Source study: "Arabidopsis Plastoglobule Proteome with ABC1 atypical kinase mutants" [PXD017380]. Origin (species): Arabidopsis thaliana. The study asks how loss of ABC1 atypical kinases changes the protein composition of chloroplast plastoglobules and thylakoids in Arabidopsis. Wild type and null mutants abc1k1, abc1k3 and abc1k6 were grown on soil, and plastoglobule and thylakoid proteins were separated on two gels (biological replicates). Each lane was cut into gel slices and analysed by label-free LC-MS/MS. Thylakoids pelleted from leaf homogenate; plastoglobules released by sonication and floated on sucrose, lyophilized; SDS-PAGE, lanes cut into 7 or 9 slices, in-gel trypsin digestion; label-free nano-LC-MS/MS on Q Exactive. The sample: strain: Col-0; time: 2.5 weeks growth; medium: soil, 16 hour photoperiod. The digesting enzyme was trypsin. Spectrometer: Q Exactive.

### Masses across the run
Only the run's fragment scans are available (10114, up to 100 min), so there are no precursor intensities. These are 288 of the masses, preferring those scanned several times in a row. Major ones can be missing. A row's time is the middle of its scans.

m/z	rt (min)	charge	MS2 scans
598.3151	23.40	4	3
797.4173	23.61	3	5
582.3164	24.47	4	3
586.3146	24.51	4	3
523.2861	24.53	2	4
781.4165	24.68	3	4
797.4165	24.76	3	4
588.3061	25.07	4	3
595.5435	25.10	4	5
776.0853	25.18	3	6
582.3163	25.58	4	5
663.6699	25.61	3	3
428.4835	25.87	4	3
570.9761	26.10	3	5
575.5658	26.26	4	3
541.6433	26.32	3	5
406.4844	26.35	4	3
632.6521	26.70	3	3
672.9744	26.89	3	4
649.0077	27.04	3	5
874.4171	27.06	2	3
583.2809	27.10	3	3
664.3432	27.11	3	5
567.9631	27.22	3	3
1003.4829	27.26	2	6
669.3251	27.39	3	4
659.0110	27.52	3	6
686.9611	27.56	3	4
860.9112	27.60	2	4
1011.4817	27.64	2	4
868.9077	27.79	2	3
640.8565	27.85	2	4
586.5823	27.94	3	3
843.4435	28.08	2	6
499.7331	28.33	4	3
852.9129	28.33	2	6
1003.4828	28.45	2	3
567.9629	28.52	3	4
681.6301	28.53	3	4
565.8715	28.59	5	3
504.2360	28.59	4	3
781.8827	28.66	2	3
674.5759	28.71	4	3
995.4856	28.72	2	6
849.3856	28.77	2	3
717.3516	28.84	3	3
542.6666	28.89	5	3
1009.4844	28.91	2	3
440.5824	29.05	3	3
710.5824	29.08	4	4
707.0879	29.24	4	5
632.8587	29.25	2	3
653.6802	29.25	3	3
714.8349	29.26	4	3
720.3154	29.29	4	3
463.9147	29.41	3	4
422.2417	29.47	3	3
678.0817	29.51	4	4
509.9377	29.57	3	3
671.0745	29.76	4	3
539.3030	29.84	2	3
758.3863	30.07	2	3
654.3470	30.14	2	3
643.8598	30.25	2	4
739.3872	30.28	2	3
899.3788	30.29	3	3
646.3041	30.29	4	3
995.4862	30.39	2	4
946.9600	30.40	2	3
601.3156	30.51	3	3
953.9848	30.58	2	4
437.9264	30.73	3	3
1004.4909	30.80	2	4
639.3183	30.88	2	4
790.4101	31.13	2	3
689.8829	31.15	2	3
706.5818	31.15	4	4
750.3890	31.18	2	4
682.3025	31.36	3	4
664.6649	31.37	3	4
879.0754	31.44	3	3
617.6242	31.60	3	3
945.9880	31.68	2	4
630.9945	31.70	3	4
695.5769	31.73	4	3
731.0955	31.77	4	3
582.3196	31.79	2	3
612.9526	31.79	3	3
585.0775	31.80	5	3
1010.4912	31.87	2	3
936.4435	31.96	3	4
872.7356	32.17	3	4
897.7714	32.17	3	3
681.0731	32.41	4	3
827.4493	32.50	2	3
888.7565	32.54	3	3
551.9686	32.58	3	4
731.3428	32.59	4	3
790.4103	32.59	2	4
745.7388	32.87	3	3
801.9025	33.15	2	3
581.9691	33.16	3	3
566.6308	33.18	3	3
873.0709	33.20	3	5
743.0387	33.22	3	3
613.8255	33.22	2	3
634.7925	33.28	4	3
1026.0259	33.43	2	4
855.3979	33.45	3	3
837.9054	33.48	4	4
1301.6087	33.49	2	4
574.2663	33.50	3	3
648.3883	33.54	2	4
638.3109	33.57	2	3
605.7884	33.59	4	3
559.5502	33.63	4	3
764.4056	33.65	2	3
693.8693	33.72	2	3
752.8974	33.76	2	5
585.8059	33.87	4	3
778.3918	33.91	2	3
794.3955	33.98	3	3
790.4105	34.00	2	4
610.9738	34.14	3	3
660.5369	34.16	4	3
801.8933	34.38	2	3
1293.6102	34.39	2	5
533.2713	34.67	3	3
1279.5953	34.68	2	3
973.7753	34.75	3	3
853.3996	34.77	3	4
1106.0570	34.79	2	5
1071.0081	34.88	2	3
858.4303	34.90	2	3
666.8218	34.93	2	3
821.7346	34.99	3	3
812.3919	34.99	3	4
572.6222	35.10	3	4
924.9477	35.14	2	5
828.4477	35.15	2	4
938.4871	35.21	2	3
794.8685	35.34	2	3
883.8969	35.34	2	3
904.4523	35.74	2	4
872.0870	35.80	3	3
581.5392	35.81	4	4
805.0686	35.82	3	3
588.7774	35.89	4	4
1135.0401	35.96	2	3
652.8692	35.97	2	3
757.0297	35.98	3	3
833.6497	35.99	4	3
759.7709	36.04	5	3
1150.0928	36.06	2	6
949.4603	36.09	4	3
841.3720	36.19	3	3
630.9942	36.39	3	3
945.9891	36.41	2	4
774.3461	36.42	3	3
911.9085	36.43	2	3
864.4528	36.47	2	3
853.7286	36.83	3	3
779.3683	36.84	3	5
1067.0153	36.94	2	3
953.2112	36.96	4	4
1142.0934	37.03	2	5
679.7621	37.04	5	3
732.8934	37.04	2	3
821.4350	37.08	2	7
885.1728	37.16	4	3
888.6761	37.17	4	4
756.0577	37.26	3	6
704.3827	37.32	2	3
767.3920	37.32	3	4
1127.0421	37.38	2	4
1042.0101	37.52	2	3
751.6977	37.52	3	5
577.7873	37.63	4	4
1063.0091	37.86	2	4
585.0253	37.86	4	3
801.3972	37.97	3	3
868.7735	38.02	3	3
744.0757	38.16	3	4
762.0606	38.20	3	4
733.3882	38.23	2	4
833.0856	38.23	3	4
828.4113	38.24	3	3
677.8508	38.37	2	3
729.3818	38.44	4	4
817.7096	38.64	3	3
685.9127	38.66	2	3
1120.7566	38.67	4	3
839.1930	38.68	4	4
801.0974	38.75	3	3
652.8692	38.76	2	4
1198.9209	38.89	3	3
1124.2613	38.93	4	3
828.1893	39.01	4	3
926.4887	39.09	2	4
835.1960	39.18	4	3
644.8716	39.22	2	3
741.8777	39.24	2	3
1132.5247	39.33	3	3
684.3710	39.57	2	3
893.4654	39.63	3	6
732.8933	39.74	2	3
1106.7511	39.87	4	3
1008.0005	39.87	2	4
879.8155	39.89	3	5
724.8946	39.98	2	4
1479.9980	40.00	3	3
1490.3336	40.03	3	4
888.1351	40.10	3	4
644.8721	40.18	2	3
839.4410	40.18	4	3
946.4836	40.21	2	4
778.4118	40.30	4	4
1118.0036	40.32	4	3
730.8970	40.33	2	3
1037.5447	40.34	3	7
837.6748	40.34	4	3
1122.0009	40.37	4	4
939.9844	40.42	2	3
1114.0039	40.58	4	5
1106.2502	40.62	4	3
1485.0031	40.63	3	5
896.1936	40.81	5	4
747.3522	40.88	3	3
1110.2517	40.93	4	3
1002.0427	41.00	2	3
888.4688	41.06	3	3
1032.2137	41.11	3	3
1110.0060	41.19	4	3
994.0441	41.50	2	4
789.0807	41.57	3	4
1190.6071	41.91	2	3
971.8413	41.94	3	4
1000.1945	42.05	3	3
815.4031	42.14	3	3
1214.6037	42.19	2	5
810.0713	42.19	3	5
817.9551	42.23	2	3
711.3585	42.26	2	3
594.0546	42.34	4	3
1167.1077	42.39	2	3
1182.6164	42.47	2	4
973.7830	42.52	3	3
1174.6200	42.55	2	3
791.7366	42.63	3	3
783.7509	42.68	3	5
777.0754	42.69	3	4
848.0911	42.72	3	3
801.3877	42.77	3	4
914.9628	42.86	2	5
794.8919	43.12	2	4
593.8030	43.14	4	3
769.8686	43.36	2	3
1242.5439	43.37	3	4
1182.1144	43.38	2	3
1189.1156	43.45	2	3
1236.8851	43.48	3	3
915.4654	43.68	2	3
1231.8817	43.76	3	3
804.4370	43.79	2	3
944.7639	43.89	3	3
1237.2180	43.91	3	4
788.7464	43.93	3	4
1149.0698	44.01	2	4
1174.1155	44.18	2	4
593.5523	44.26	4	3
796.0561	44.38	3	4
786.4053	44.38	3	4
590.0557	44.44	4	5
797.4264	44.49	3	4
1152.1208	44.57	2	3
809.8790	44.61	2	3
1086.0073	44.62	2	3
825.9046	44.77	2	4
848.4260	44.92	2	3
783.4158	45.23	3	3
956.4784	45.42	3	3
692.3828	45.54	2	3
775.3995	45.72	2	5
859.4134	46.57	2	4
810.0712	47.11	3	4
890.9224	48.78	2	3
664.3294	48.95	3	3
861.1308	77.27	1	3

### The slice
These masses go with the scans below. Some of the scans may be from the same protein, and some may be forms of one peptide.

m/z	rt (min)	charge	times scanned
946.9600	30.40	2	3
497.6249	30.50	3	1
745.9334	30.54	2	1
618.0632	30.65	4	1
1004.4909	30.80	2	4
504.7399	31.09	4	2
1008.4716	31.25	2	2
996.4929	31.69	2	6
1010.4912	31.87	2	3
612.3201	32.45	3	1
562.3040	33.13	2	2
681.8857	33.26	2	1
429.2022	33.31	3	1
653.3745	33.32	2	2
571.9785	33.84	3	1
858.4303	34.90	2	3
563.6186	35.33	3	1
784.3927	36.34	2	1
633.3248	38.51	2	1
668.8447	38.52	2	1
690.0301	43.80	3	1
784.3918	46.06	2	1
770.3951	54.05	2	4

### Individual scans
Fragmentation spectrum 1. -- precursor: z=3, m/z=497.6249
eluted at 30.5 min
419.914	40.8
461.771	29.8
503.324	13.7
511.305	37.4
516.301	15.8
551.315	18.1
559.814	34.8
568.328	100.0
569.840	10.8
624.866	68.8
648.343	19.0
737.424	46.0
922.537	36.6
Rank 1: EIINVK(+57.02)SFIDKK
Assignment confidence: 0.90
Other possibilities: none found
From: Oxygen-evolving enhancer protein 3-2, chloroplastic (PSBQ2, Q41932)
Ions assigned:
mz,ion
503.324,y4
737.424,y6
922.537,y7
461.771,y7^2
511.305,y8^2
568.328,y9^2
624.866,y10^2
551.315,b9^2
559.814,y9-17^2

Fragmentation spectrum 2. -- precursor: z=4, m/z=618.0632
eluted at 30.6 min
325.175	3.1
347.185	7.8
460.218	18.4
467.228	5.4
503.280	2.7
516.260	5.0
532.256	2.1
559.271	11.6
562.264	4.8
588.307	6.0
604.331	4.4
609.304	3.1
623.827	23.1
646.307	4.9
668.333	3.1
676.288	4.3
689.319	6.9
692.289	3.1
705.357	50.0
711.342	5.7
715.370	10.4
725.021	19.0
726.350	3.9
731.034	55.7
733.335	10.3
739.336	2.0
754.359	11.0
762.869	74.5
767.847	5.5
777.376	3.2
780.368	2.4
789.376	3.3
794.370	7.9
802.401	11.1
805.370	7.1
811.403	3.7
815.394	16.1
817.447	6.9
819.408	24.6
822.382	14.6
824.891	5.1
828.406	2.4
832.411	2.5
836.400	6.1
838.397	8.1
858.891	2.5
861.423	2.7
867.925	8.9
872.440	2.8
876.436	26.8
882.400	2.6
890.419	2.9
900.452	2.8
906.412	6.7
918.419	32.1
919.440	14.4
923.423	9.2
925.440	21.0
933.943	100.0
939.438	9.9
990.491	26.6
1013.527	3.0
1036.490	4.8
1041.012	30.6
Rank 1: LFQTIDNLDYAARSKSSPDAEK
Assignment confidence: 0.99
Other possibilities: none found
From: Oxygen-evolving enhancer protein 3-2, chloroplastic (PSBQ2, Q41932)
Ions assigned:
mz,ion
559.271,y5
646.307,y6
733.335,y7
861.423,y8
588.307,y11^2
623.827,y12^2
705.357,y13^2
762.869,y14^2
819.408,y15^2
876.436,y16^2
933.943,y17^2
990.491,y18^2
1041.012,y19^2
832.411,b7
754.359,y14-17^2
867.925,y16-17^2
925.440,y17-17^2
815.394,b7-17

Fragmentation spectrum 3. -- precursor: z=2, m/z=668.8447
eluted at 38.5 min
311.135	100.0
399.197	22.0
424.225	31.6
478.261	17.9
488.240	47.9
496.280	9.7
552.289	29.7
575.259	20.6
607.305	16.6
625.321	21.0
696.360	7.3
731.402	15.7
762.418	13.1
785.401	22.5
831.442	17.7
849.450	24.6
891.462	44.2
Rank 1: FYIQPLSPTEAA
Assignment confidence: 0.85
Other possibilities: something unlisted (0.15)
From: Oxygen-evolving enhancer protein 3-2, chloroplastic (PSBQ2, Q41932)
Ions assigned:
mz,ion
488.240,y5
575.259,y6
785.401,y8
311.135,b2
424.225,b3
552.289,b4
762.418,b6
849.450,b7
831.442,b7-18
496.280,internal PLSPT
625.321,internal PLSPTE

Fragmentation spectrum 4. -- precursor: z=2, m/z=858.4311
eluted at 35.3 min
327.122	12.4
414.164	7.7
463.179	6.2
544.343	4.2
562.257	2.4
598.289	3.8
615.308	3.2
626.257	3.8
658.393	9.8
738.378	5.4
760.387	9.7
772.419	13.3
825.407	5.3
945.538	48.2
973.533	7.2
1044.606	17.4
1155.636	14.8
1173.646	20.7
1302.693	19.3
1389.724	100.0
Rank 1: YYSET(+27.99)VSSLNNVLAK
Assignment confidence: 0.90
Other possibilities: none found
From: Oxygen-evolving enhancer protein 3-2, chloroplastic (PSBQ2, Q41932)
Ions assigned:
mz,ion
544.343,y5
658.393,y6
945.538,y9
1044.606,y10
1173.646,y11
1302.693,y12
1389.724,y13
414.164,b3
1155.636,y11-18

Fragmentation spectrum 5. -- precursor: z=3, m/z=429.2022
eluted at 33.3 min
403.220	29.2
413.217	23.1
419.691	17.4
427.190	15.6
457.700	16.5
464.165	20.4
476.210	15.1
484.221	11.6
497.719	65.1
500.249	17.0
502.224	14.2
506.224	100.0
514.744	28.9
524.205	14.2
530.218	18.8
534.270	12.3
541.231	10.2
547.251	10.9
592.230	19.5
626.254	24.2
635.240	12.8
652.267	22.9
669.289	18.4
Rank 1: AWPYVQNDLR with an aluminium ion in place of three protons (+23.958 Da); the site is not settled
Assignment confidence: 0.40
Other possibilities: something unlisted (0.60)
From: Oxygen-evolving enhancer protein 3-2, chloroplastic (PSBQ2, Q41932) (or a close relative), if the peptide is right
Ions assigned:
mz,ion
427.190,y3
541.231,y4
669.289,y5
514.744,y8^2
524.205,y4-17
652.267,y5-17
457.700,y7-17^2
506.224,y8-17^2

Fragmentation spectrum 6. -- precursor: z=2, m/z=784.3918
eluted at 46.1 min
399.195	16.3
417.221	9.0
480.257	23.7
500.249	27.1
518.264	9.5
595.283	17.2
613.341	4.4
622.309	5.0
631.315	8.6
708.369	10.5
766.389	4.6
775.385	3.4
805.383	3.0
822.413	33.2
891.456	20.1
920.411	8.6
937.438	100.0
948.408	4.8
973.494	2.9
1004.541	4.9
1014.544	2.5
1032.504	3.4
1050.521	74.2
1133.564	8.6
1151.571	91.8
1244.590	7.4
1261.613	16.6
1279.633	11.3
Rank 1: (+27.99)-LFQTIDNLDYAAR
Assignment confidence: 0.85
Other possibilities: something unlisted (0.15)
From: Oxygen-evolving enhancer protein 3-2, chloroplastic (PSBQ2, Q41932)
Ions assigned:
mz,ion
480.257,y4
595.283,y5
708.369,y6
822.413,y7
937.438,y8
1050.521,y9
1151.571,y10
1279.633,y11
518.264,b4
973.494,b8
805.383,y7-17
920.411,y8-17
1032.504,y9-18
1133.564,y10-18
1261.613,y11-18
631.315,y11-18^2
500.249,b4-18
613.341,b5-18
775.385,precursor-18^2

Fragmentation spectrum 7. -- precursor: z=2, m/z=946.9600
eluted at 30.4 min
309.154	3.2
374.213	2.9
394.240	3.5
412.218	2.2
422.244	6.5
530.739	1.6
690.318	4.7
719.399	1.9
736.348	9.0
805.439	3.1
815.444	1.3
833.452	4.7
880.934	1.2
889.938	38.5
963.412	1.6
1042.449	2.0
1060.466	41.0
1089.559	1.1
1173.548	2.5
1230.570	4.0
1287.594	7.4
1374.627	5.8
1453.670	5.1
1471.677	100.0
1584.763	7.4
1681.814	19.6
Rank 1: GGPPLPSGGLPGTDNSDQAR
Assignment confidence: 0.99
Other possibilities: none found
From: Oxygen-evolving enhancer protein 3-2, chloroplastic (PSBQ2, Q41932)
Ions assigned:
mz,ion
374.213,y3
690.318,y6
963.412,y9
1060.466,y10
530.739,y10^2
1173.548,y11
1230.570,y12
1287.594,y13
1374.627,y14
1471.677,y15
736.348,y15^2
1584.763,y16
1681.814,y17
889.938,y18^2
309.154,b4
422.244,b5
833.452,b10
1042.449,y10-18
1453.670,y15-18
880.934,y18-18^2
815.444,b10-18
412.218,internal PSGGL

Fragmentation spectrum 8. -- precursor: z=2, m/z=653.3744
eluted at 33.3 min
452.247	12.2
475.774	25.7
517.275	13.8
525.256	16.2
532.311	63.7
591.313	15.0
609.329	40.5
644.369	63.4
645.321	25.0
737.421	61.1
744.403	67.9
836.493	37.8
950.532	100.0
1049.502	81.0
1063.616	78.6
Relative to scan 1, the neutral mass is about 185.12 Da lighter. Moved by the same mass, divided by the ion's charge: that scan's y7 to 737.421 (y6 here), y9^2 to 475.774 (y8^2 here), y10^2 to 532.311 (y9^2 here).
Rank 1: EIINVKSFIDK
Assignment confidence: 0.99
Other possibilities: none found
From: Oxygen-evolving enhancer protein 3-2, chloroplastic (PSBQ2, Q41932)
Ions assigned:
mz,ion
609.329,y5
737.421,y6
836.493,y7
950.532,y8
475.774,y8^2
1063.616,y9
532.311,y9^2
591.313,y5-18
452.247,b4-18
644.369,precursor-18^2

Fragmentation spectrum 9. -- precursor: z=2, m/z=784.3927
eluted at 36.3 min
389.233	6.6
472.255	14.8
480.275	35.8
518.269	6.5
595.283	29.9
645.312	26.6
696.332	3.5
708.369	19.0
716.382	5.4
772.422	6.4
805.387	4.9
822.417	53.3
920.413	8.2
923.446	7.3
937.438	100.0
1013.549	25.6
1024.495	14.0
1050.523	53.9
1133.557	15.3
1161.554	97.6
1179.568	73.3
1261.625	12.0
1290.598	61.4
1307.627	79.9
Same precursor as scan 6, but 10 min earlier. A modification may sit on another residue here, which would move the fragments between the two sites. The peaks in common include that scan's b4, y5, y6, y7, y8 and y9.
Rank 1: LFQT(+27.99)IDNLDYAAR
Assignment confidence: 0.90
Other possibilities: none found
From: Oxygen-evolving enhancer protein 3-2, chloroplastic (PSBQ2, Q41932)
Ions assigned:
mz,ion
595.283,y5
708.369,y6
822.417,y7
937.438,y8
1050.523,y9
1179.568,y10
1307.627,y11
518.269,b4
805.387,y7-17
920.413,y8-17
1161.554,y10-18
1290.598,y11-17
645.312,y11-18^2

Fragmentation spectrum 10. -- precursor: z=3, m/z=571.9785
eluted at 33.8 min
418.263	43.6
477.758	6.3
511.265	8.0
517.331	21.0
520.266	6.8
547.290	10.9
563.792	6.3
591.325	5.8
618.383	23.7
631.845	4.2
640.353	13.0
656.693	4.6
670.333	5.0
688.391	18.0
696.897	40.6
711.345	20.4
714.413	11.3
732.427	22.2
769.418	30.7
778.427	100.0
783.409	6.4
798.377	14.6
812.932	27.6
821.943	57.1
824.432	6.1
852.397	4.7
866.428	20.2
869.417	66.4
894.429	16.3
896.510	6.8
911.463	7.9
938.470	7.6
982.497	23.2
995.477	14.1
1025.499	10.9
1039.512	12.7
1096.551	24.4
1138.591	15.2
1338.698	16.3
Rank 1: ASYLRYDLNTVISAK
Assignment confidence: 0.99
Other possibilities: none found
From: Oxygen-evolving enhancer protein 3-2, chloroplastic (PSBQ2, Q41932)
Ions assigned:
mz,ion
418.263,y4
517.331,y5
618.383,y6
732.427,y7
640.353,y11^2
696.897,y12^2
778.427,y13^2
821.943,y14^2
591.325,b5
869.417,b7
982.497,b8
1096.551,b9
714.413,y7-18
631.845,y11-17^2
688.391,y12-17^2
769.418,y13-18^2
812.932,y14-18^2
852.397,b7-17

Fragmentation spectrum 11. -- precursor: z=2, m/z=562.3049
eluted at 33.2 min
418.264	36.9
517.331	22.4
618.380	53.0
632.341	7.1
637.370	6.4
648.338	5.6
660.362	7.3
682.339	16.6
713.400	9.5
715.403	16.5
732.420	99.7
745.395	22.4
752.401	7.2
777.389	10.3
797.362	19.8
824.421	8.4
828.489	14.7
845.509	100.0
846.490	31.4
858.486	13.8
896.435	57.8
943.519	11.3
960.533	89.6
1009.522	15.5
Compared with scan 10, the neutral mass is about 590.32 Da lighter. Recurring here: scan 10's y4, y5, y6 and y7.
Rank 1: YDLNTVISAK
Assignment confidence: 0.99
Other possibilities: none found
From: Oxygen-evolving enhancer protein 3-2, chloroplastic (PSBQ2, Q41932)
Ions assigned:
mz,ion
418.264,y4
517.331,y5
618.380,y6
732.420,y7
845.509,y8
960.533,y9
715.403,y7-17
828.489,y8-17

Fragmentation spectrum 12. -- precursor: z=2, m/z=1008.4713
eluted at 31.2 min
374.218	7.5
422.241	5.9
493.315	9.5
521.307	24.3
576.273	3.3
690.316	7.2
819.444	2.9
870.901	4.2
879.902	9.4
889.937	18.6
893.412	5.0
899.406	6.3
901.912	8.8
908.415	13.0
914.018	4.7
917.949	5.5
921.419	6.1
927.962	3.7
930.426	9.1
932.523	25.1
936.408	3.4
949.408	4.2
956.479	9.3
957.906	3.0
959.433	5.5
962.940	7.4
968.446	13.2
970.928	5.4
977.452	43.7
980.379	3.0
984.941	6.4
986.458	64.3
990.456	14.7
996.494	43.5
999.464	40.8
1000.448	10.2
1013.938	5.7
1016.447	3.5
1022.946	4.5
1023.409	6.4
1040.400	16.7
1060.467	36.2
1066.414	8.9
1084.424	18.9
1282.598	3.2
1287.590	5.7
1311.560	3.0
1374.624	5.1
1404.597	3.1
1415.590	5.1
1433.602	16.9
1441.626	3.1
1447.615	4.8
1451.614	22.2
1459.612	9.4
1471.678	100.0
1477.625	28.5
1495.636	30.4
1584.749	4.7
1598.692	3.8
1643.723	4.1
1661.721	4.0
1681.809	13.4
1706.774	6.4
Rank 1: VGGPPLPSGGLPGTDNSDQAR with an aluminium ion in place of three protons (+23.958 Da) (unlocalised)
Assignment confidence: 0.40
Other possibilities: something unlisted (0.60)
From: Oxygen-evolving enhancer protein 3-2, chloroplastic (PSBQ2, Q41932), if the peptide is right
Ions assigned:
mz,ion
374.218,y3
576.273,y5
690.316,y6
1084.424,y10
1311.560,y13
1495.636,y15
901.912,y18^2
930.426,y19^2
521.307,b6
819.444,b10
932.523,b11
1066.414,y10-18
1477.625,y15-18
893.412,y18-17^2
921.419,y19-18^2
493.315,a6
999.464,precursor-18^2

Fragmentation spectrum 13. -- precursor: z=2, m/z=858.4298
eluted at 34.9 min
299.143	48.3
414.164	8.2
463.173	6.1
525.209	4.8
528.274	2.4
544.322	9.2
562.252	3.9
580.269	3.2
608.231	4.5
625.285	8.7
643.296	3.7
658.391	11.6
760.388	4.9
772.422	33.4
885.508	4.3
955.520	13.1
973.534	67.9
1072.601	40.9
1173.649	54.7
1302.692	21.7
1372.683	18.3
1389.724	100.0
Rank 1: YYSETVS(+27.99)SLNNVLAK
Assignment confidence: 0.20
Other possibilities: YYSETVSS(+27.99)LNNVLAK (0.20); something unlisted (0.60)
The site of the modification is ambiguous.
From: Oxygen-evolving enhancer protein 3-2, chloroplastic (PSBQ2, Q41932), if the peptide is right
Ions assigned for the first candidate:
mz,ion
658.391,y6
973.534,y9
1072.601,y10
1173.649,y11
1302.692,y12
1389.724,y13
414.164,b3
955.520,y9-18
299.143,a2

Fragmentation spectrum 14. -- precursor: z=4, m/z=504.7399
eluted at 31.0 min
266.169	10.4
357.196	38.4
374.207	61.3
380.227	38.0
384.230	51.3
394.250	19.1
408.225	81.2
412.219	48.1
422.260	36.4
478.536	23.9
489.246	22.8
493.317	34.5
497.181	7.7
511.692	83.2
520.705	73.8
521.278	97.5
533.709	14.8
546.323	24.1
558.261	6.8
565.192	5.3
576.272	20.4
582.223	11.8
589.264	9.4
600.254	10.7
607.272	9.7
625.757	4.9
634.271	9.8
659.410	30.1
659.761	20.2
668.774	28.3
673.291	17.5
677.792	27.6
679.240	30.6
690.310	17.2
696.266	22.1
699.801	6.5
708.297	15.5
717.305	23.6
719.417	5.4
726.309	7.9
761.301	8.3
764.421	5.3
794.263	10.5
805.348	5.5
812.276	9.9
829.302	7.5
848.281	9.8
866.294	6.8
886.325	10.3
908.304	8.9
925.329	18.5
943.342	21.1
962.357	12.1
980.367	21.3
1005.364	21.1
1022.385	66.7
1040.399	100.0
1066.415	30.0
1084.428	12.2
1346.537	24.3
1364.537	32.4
Rank 1: VGGPPLPSGGLPGTDNSDQAR plus an aluminium ion in place of three protons (+23.958 Da), site not determined
Assignment confidence: 0.40
Other possibilities: something unlisted (0.60)
From: Oxygen-evolving enhancer protein 3-2, chloroplastic (PSBQ2, Q41932), if the peptide is right
Ions assigned:
mz,ion
489.246,y4
576.272,y5
690.310,y6
829.302,y7
1084.428,y10
699.801,y14^2
408.225,b5
558.261,y5-18
673.291,y6-17
812.276,y7-17
1066.415,y10-18
533.709,y10-18^2
380.227,a5

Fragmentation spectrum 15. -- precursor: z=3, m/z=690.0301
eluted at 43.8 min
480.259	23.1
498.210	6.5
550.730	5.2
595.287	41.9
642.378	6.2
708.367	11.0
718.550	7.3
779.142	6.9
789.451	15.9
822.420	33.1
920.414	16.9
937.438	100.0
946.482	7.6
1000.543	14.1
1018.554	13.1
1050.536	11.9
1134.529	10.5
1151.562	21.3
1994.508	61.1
Relative to scan 9, this peptide measures about 500.30 Da heavier. Recurring here: that scan's y5, y6, y7, y8 and y9. Moved by the same mass: scan 9's b4 to 1018.554 (b9 here).
Rank 1: DLTAKLFQTIDNLDYAAR
Assignment confidence: 0.99
Other possibilities: none found
From: Oxygen-evolving enhancer protein 3-2, chloroplastic (PSBQ2, Q41932)
Ions assigned:
mz,ion
480.259,y4
595.287,y5
708.367,y6
822.420,y7
937.438,y8
1050.536,y9
1151.562,y10
642.378,b6
789.451,b7
1018.554,b9
920.414,y8-17
1134.529,y10-17
1000.543,b9-18

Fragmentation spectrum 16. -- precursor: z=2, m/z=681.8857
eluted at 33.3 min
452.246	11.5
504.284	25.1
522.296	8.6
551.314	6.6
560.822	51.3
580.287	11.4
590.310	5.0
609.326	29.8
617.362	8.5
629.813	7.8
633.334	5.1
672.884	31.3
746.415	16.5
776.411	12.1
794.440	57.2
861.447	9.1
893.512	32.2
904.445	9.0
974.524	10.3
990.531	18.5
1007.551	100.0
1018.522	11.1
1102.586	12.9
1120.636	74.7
Compared with scan 8, the neutral mass is about 57.02 Da heavier. Recurring here: scan 8's y5. Shifted by that mass, divided by the ion's charge: scan 8's y6 to 794.440, y7 to 893.512, y8 to 1007.551, y8^2 to 504.284, y9 to 1120.636.
Rank 1: EIINVK(+57.02)SFIDK
Assignment confidence: 0.90
Other possibilities: none found
From: Oxygen-evolving enhancer protein 3-2, chloroplastic (PSBQ2, Q41932)
Ions assigned:
mz,ion
522.296,y4
609.326,y5
794.440,y6
893.512,y7
1007.551,y8
504.284,y8^2
1120.636,y9
560.822,y9^2
617.362,y10^2
551.314,b9^2
990.531,y8-17
452.246,b4-18
672.884,precursor-18^2

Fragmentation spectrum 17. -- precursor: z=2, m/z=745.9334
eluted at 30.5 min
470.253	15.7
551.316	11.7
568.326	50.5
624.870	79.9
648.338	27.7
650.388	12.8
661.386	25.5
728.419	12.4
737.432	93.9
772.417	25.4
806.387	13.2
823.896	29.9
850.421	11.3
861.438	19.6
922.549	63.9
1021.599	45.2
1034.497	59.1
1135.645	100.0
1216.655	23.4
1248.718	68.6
Same neutral mass as scan 1, in a different charge state and at about the same time. Recurring here: scan 1's b9^2, y6, y7, y9^2 and y10^2.
Rank 1: EIINVK(+57.02)SFIDKK
Assignment confidence: 0.75
Other possibilities: something unlisted (0.25)
From: Oxygen-evolving enhancer protein 3-2, chloroplastic (PSBQ2, Q41932), if the peptide is right
Ions assigned:
mz,ion
650.388,y5
737.432,y6
922.549,y7
1021.599,y8
1135.645,y9
568.326,y9^2
1248.718,y10
624.870,y10^2
470.253,b4
551.316,b9^2
1216.655,b10

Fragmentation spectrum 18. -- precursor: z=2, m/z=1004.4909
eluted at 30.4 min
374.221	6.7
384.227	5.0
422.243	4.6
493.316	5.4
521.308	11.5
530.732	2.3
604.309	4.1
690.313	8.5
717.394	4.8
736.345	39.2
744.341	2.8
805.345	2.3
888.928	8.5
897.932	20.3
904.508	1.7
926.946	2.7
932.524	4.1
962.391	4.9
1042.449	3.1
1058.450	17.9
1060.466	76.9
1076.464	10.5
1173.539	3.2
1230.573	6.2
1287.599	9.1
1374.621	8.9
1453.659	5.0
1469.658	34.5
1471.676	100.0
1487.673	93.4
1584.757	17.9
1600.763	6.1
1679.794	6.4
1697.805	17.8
Against scan 7, the neutral mass is about 115.06 Da heavier. The peaks in common include that scan's y3, y6, y10, y10^2, y11, y12, y13 and y14.
Rank 1: VGGPPLP(+15.99)SGGLPGTDNSDQAR
Assignment confidence: 0.75
Other possibilities: VGGPP(+15.99)LPSGGLPGTDNSDQAR (0.15)
The site of the modification is ambiguous.
From: Oxygen-evolving enhancer protein 3-2, chloroplastic (PSBQ2, Q41932)
Ions assigned for the first candidate:
mz,ion
374.221,y3
690.313,y6
805.345,y7
1060.466,y10
530.732,y10^2
1173.539,y11
1230.573,y12
1287.599,y13
1374.621,y14
1487.673,y15
744.341,y15^2
1600.763,y16
1697.805,y17
897.932,y18^2
521.308,b6
1042.449,y10-18
1469.658,y15-18
1679.794,y17-18
888.928,y18-18^2
493.316,a6

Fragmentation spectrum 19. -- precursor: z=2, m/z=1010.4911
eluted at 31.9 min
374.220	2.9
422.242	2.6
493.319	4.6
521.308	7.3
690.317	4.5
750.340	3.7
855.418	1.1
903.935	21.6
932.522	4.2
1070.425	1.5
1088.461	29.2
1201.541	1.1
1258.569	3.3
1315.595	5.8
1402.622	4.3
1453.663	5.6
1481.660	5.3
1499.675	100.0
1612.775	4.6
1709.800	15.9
Rank 1: VGGPPLPSGGLPGT(+27.99)DNSDQAR
Assignment confidence: 0.80
Other possibilities: VGGPPLPSGGLPGTDNS(+27.99)DQAR (0.05); something unlisted (0.15)
The site of the modification is ambiguous.
From: Oxygen-evolving enhancer protein 3-2, chloroplastic (PSBQ2, Q41932)
Ions assigned for the first candidate:
mz,ion
374.220,y3
690.317,y6
1088.461,y10
1201.541,y11
1258.569,y12
1315.595,y13
1402.622,y14
1499.675,y15
750.340,y15^2
1612.775,y16
1709.800,y17
855.418,y17^2
903.935,y18^2
521.308,b6
932.522,b11
1481.660,y15-18

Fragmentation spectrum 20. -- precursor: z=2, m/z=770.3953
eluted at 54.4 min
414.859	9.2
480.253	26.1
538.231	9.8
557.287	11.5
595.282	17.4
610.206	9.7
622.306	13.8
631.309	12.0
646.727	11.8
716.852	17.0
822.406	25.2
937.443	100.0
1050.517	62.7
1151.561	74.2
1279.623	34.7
Relative to scan 6, this peptide measures about 27.99 Da lighter. The peaks in common include that scan's y4, y5, y7, y8, y9, y10 and y11.
Rank 1: LFQTIDNLDYAAR
Assignment confidence: 0.99
Other possibilities: none found
From: Oxygen-evolving enhancer protein 3-2, chloroplastic (PSBQ2, Q41932)
Ions assigned:
mz,ion
480.253,y4
595.282,y5
822.406,y7
937.443,y8
1050.517,y9
1151.561,y10
1279.623,y11
631.309,y11-18^2

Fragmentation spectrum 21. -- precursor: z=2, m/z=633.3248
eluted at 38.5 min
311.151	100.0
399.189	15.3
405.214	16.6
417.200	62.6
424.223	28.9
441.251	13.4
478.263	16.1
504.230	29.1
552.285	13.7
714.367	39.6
Against scan 3, the neutral mass is about 71.04 Da lighter. Recurring here: that scan's b3 and b4. Shifted by that mass: that scan's y5 to 417.200 (y4 here), y6 to 504.230 (y5 here), y8 to 714.367 (y7 here).
Rank 1: FYIQPLSPTEA
Assignment confidence: 0.90
Other possibilities: none found
From: Oxygen-evolving enhancer protein 3-2, chloroplastic (PSBQ2, Q41932)
Ions assigned:
mz,ion
417.200,y4
504.230,y5
714.367,y7
424.223,b3
552.285,b4
399.189,y4-18
405.214,internal YIQ

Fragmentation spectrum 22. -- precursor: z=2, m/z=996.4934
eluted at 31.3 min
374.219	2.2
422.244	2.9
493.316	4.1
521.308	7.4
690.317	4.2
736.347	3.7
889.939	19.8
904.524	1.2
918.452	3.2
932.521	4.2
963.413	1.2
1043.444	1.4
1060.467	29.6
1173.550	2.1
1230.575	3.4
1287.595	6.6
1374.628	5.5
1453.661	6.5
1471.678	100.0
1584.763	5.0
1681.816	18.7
Relative to scan 7, the neutral mass is about 99.07 Da heavier. Recurring here: that scan's y12, y13, y14, y15, y15^2, y16, y17 and y18^2. Moved by the same mass: scan 7's b5 to 521.308 (b6 here), b10 to 932.521 (b11 here).
Rank 1: VGGPPLPSGGLPGTDNSDQAR
Assignment confidence: 0.99
Other possibilities: none found
From: Oxygen-evolving enhancer protein 3-2, chloroplastic (PSBQ2, Q41932)
Ions assigned:
mz,ion
374.219,y3
690.317,y6
963.413,y9
1060.467,y10
1173.550,y11
1230.575,y12
1287.595,y13
1374.628,y14
1471.678,y15
736.347,y15^2
1584.763,y16
1681.816,y17
889.939,y18^2
918.452,y19^2
521.308,b6
932.521,b11
1043.444,y10-17
1453.661,y15-18
493.316,a6
904.524,a11

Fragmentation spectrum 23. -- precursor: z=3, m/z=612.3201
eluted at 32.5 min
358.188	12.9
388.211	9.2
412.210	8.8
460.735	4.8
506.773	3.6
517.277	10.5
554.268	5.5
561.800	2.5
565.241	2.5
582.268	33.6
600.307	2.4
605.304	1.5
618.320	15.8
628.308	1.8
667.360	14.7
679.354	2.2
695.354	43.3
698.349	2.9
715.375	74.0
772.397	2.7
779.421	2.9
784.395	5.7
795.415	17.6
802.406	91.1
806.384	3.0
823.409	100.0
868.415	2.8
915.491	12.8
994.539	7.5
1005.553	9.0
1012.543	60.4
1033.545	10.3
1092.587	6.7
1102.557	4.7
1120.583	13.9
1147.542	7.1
Rank 1: DRFYIQPLSPTEAAAR
Assignment confidence: 0.99
Other possibilities: none found
From: Oxygen-evolving enhancer protein 3-2, chloroplastic (PSBQ2, Q41932)
Ions assigned:
mz,ion
517.277,y5
618.320,y6
715.375,y7
358.188,y7^2
802.406,y8
915.491,y9
1012.543,y10
506.773,y10^2
582.268,b4
695.354,b5
823.409,b6
412.210,b6^2
460.735,b7^2
1033.545,b8
1120.583,b9
600.307,y6-18
698.349,y7-17
784.395,y8-18
994.539,y10-18
561.800,y11-18^2
565.241,b4-17
806.384,b6-17
1102.557,b9-18
667.360,a5
795.415,a6
1005.553,a8
1092.587,a9

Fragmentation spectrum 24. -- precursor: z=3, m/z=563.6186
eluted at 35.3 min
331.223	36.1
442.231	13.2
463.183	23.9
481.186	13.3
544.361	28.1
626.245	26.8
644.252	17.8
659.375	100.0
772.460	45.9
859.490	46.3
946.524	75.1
Rank 1: YYSETVSSLN(+0.98)NVLAK
Assignment confidence: 0.45
Other possibilities: YYSETVSSLNN(+0.98)VLAK (0.40); something unlisted (0.15)
The site of the modification is ambiguous.
From: Oxygen-evolving enhancer protein 3-2, chloroplastic (PSBQ2, Q41932)
Ions assigned for the first candidate:
mz,ion
659.375,y6
772.460,y7
859.490,y8
946.524,y9
644.252,b5
626.245,b5-18
442.231,internal LN(+0.98)NV

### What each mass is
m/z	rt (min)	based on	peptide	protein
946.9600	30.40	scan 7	GGPPLPSGGLPGTDNSDQAR	PSBQ2
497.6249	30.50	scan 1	EIINVK(+57.02)SFIDKK	PSBQ2
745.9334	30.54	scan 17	EIINVK(+57.02)SFIDKK (uncertain)	PSBQ2, if the peptide is right
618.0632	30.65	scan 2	LFQTIDNLDYAARSKSSPDAEK	PSBQ2
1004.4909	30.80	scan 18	VGGPPLP(+15.99)SGGLPGTDNSDQAR (site uncertain)	PSBQ2
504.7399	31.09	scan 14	VGGPPLPSGGLPGTDNSDQAR plus an aluminium ion in place of three protons (+23.958 Da), site not determined (only a guess)	PSBQ2, if the peptide is right
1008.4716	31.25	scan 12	VGGPPLPSGGLPGTDNSDQAR with an aluminium ion in place of three protons (+23.958 Da) (unlocalised) (only a guess)	PSBQ2, if the peptide is right
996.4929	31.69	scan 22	VGGPPLPSGGLPGTDNSDQAR	PSBQ2
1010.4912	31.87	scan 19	VGGPPLPSGGLPGT(+27.99)DNSDQAR (site uncertain)	PSBQ2
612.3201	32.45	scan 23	DRFYIQPLSPTEAAAR	PSBQ2
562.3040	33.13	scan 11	YDLNTVISAK	PSBQ2
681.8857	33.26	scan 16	EIINVK(+57.02)SFIDK	PSBQ2
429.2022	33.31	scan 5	AWPYVQNDLR + an aluminium ion in place of three protons (+23.958 Da) (site open) (only a guess)	PSBQ2 (or a close relative), if the peptide is right
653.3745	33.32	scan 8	EIINVKSFIDK	PSBQ2
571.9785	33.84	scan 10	ASYLRYDLNTVISAK	PSBQ2
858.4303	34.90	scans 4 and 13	YYSET(+27.99)VSSLNNVLAK	PSBQ2
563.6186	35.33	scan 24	YYSETVSSLN(+0.98)NVLAK (site uncertain)	PSBQ2
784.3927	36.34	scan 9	LFQT(+27.99)IDNLDYAAR	PSBQ2
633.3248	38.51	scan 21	FYIQPLSPTEA	PSBQ2
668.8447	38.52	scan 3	FYIQPLSPTEAA	PSBQ2
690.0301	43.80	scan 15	DLTAKLFQTIDNLDYAAR	PSBQ2
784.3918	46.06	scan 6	(+27.99)-LFQTIDNLDYAAR	PSBQ2
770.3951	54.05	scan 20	LFQTIDNLDYAAR	PSBQ2

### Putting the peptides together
- Scans 1, 2, 3, 4, 6, 7, 8, 9, 10, 11, 15, 16, 18, 19, 20, 21, 22, 23 and 24: 13 peptides of Oxygen-evolving enhancer protein 3-2, chloroplastic (PSBQ2, Q41932). These scans cover residues 89-109, 117-132, 139-150, 163-177 and 187-228 of its 230 residues. Scans 5, 12, 13, 14 and 17 may belong here too.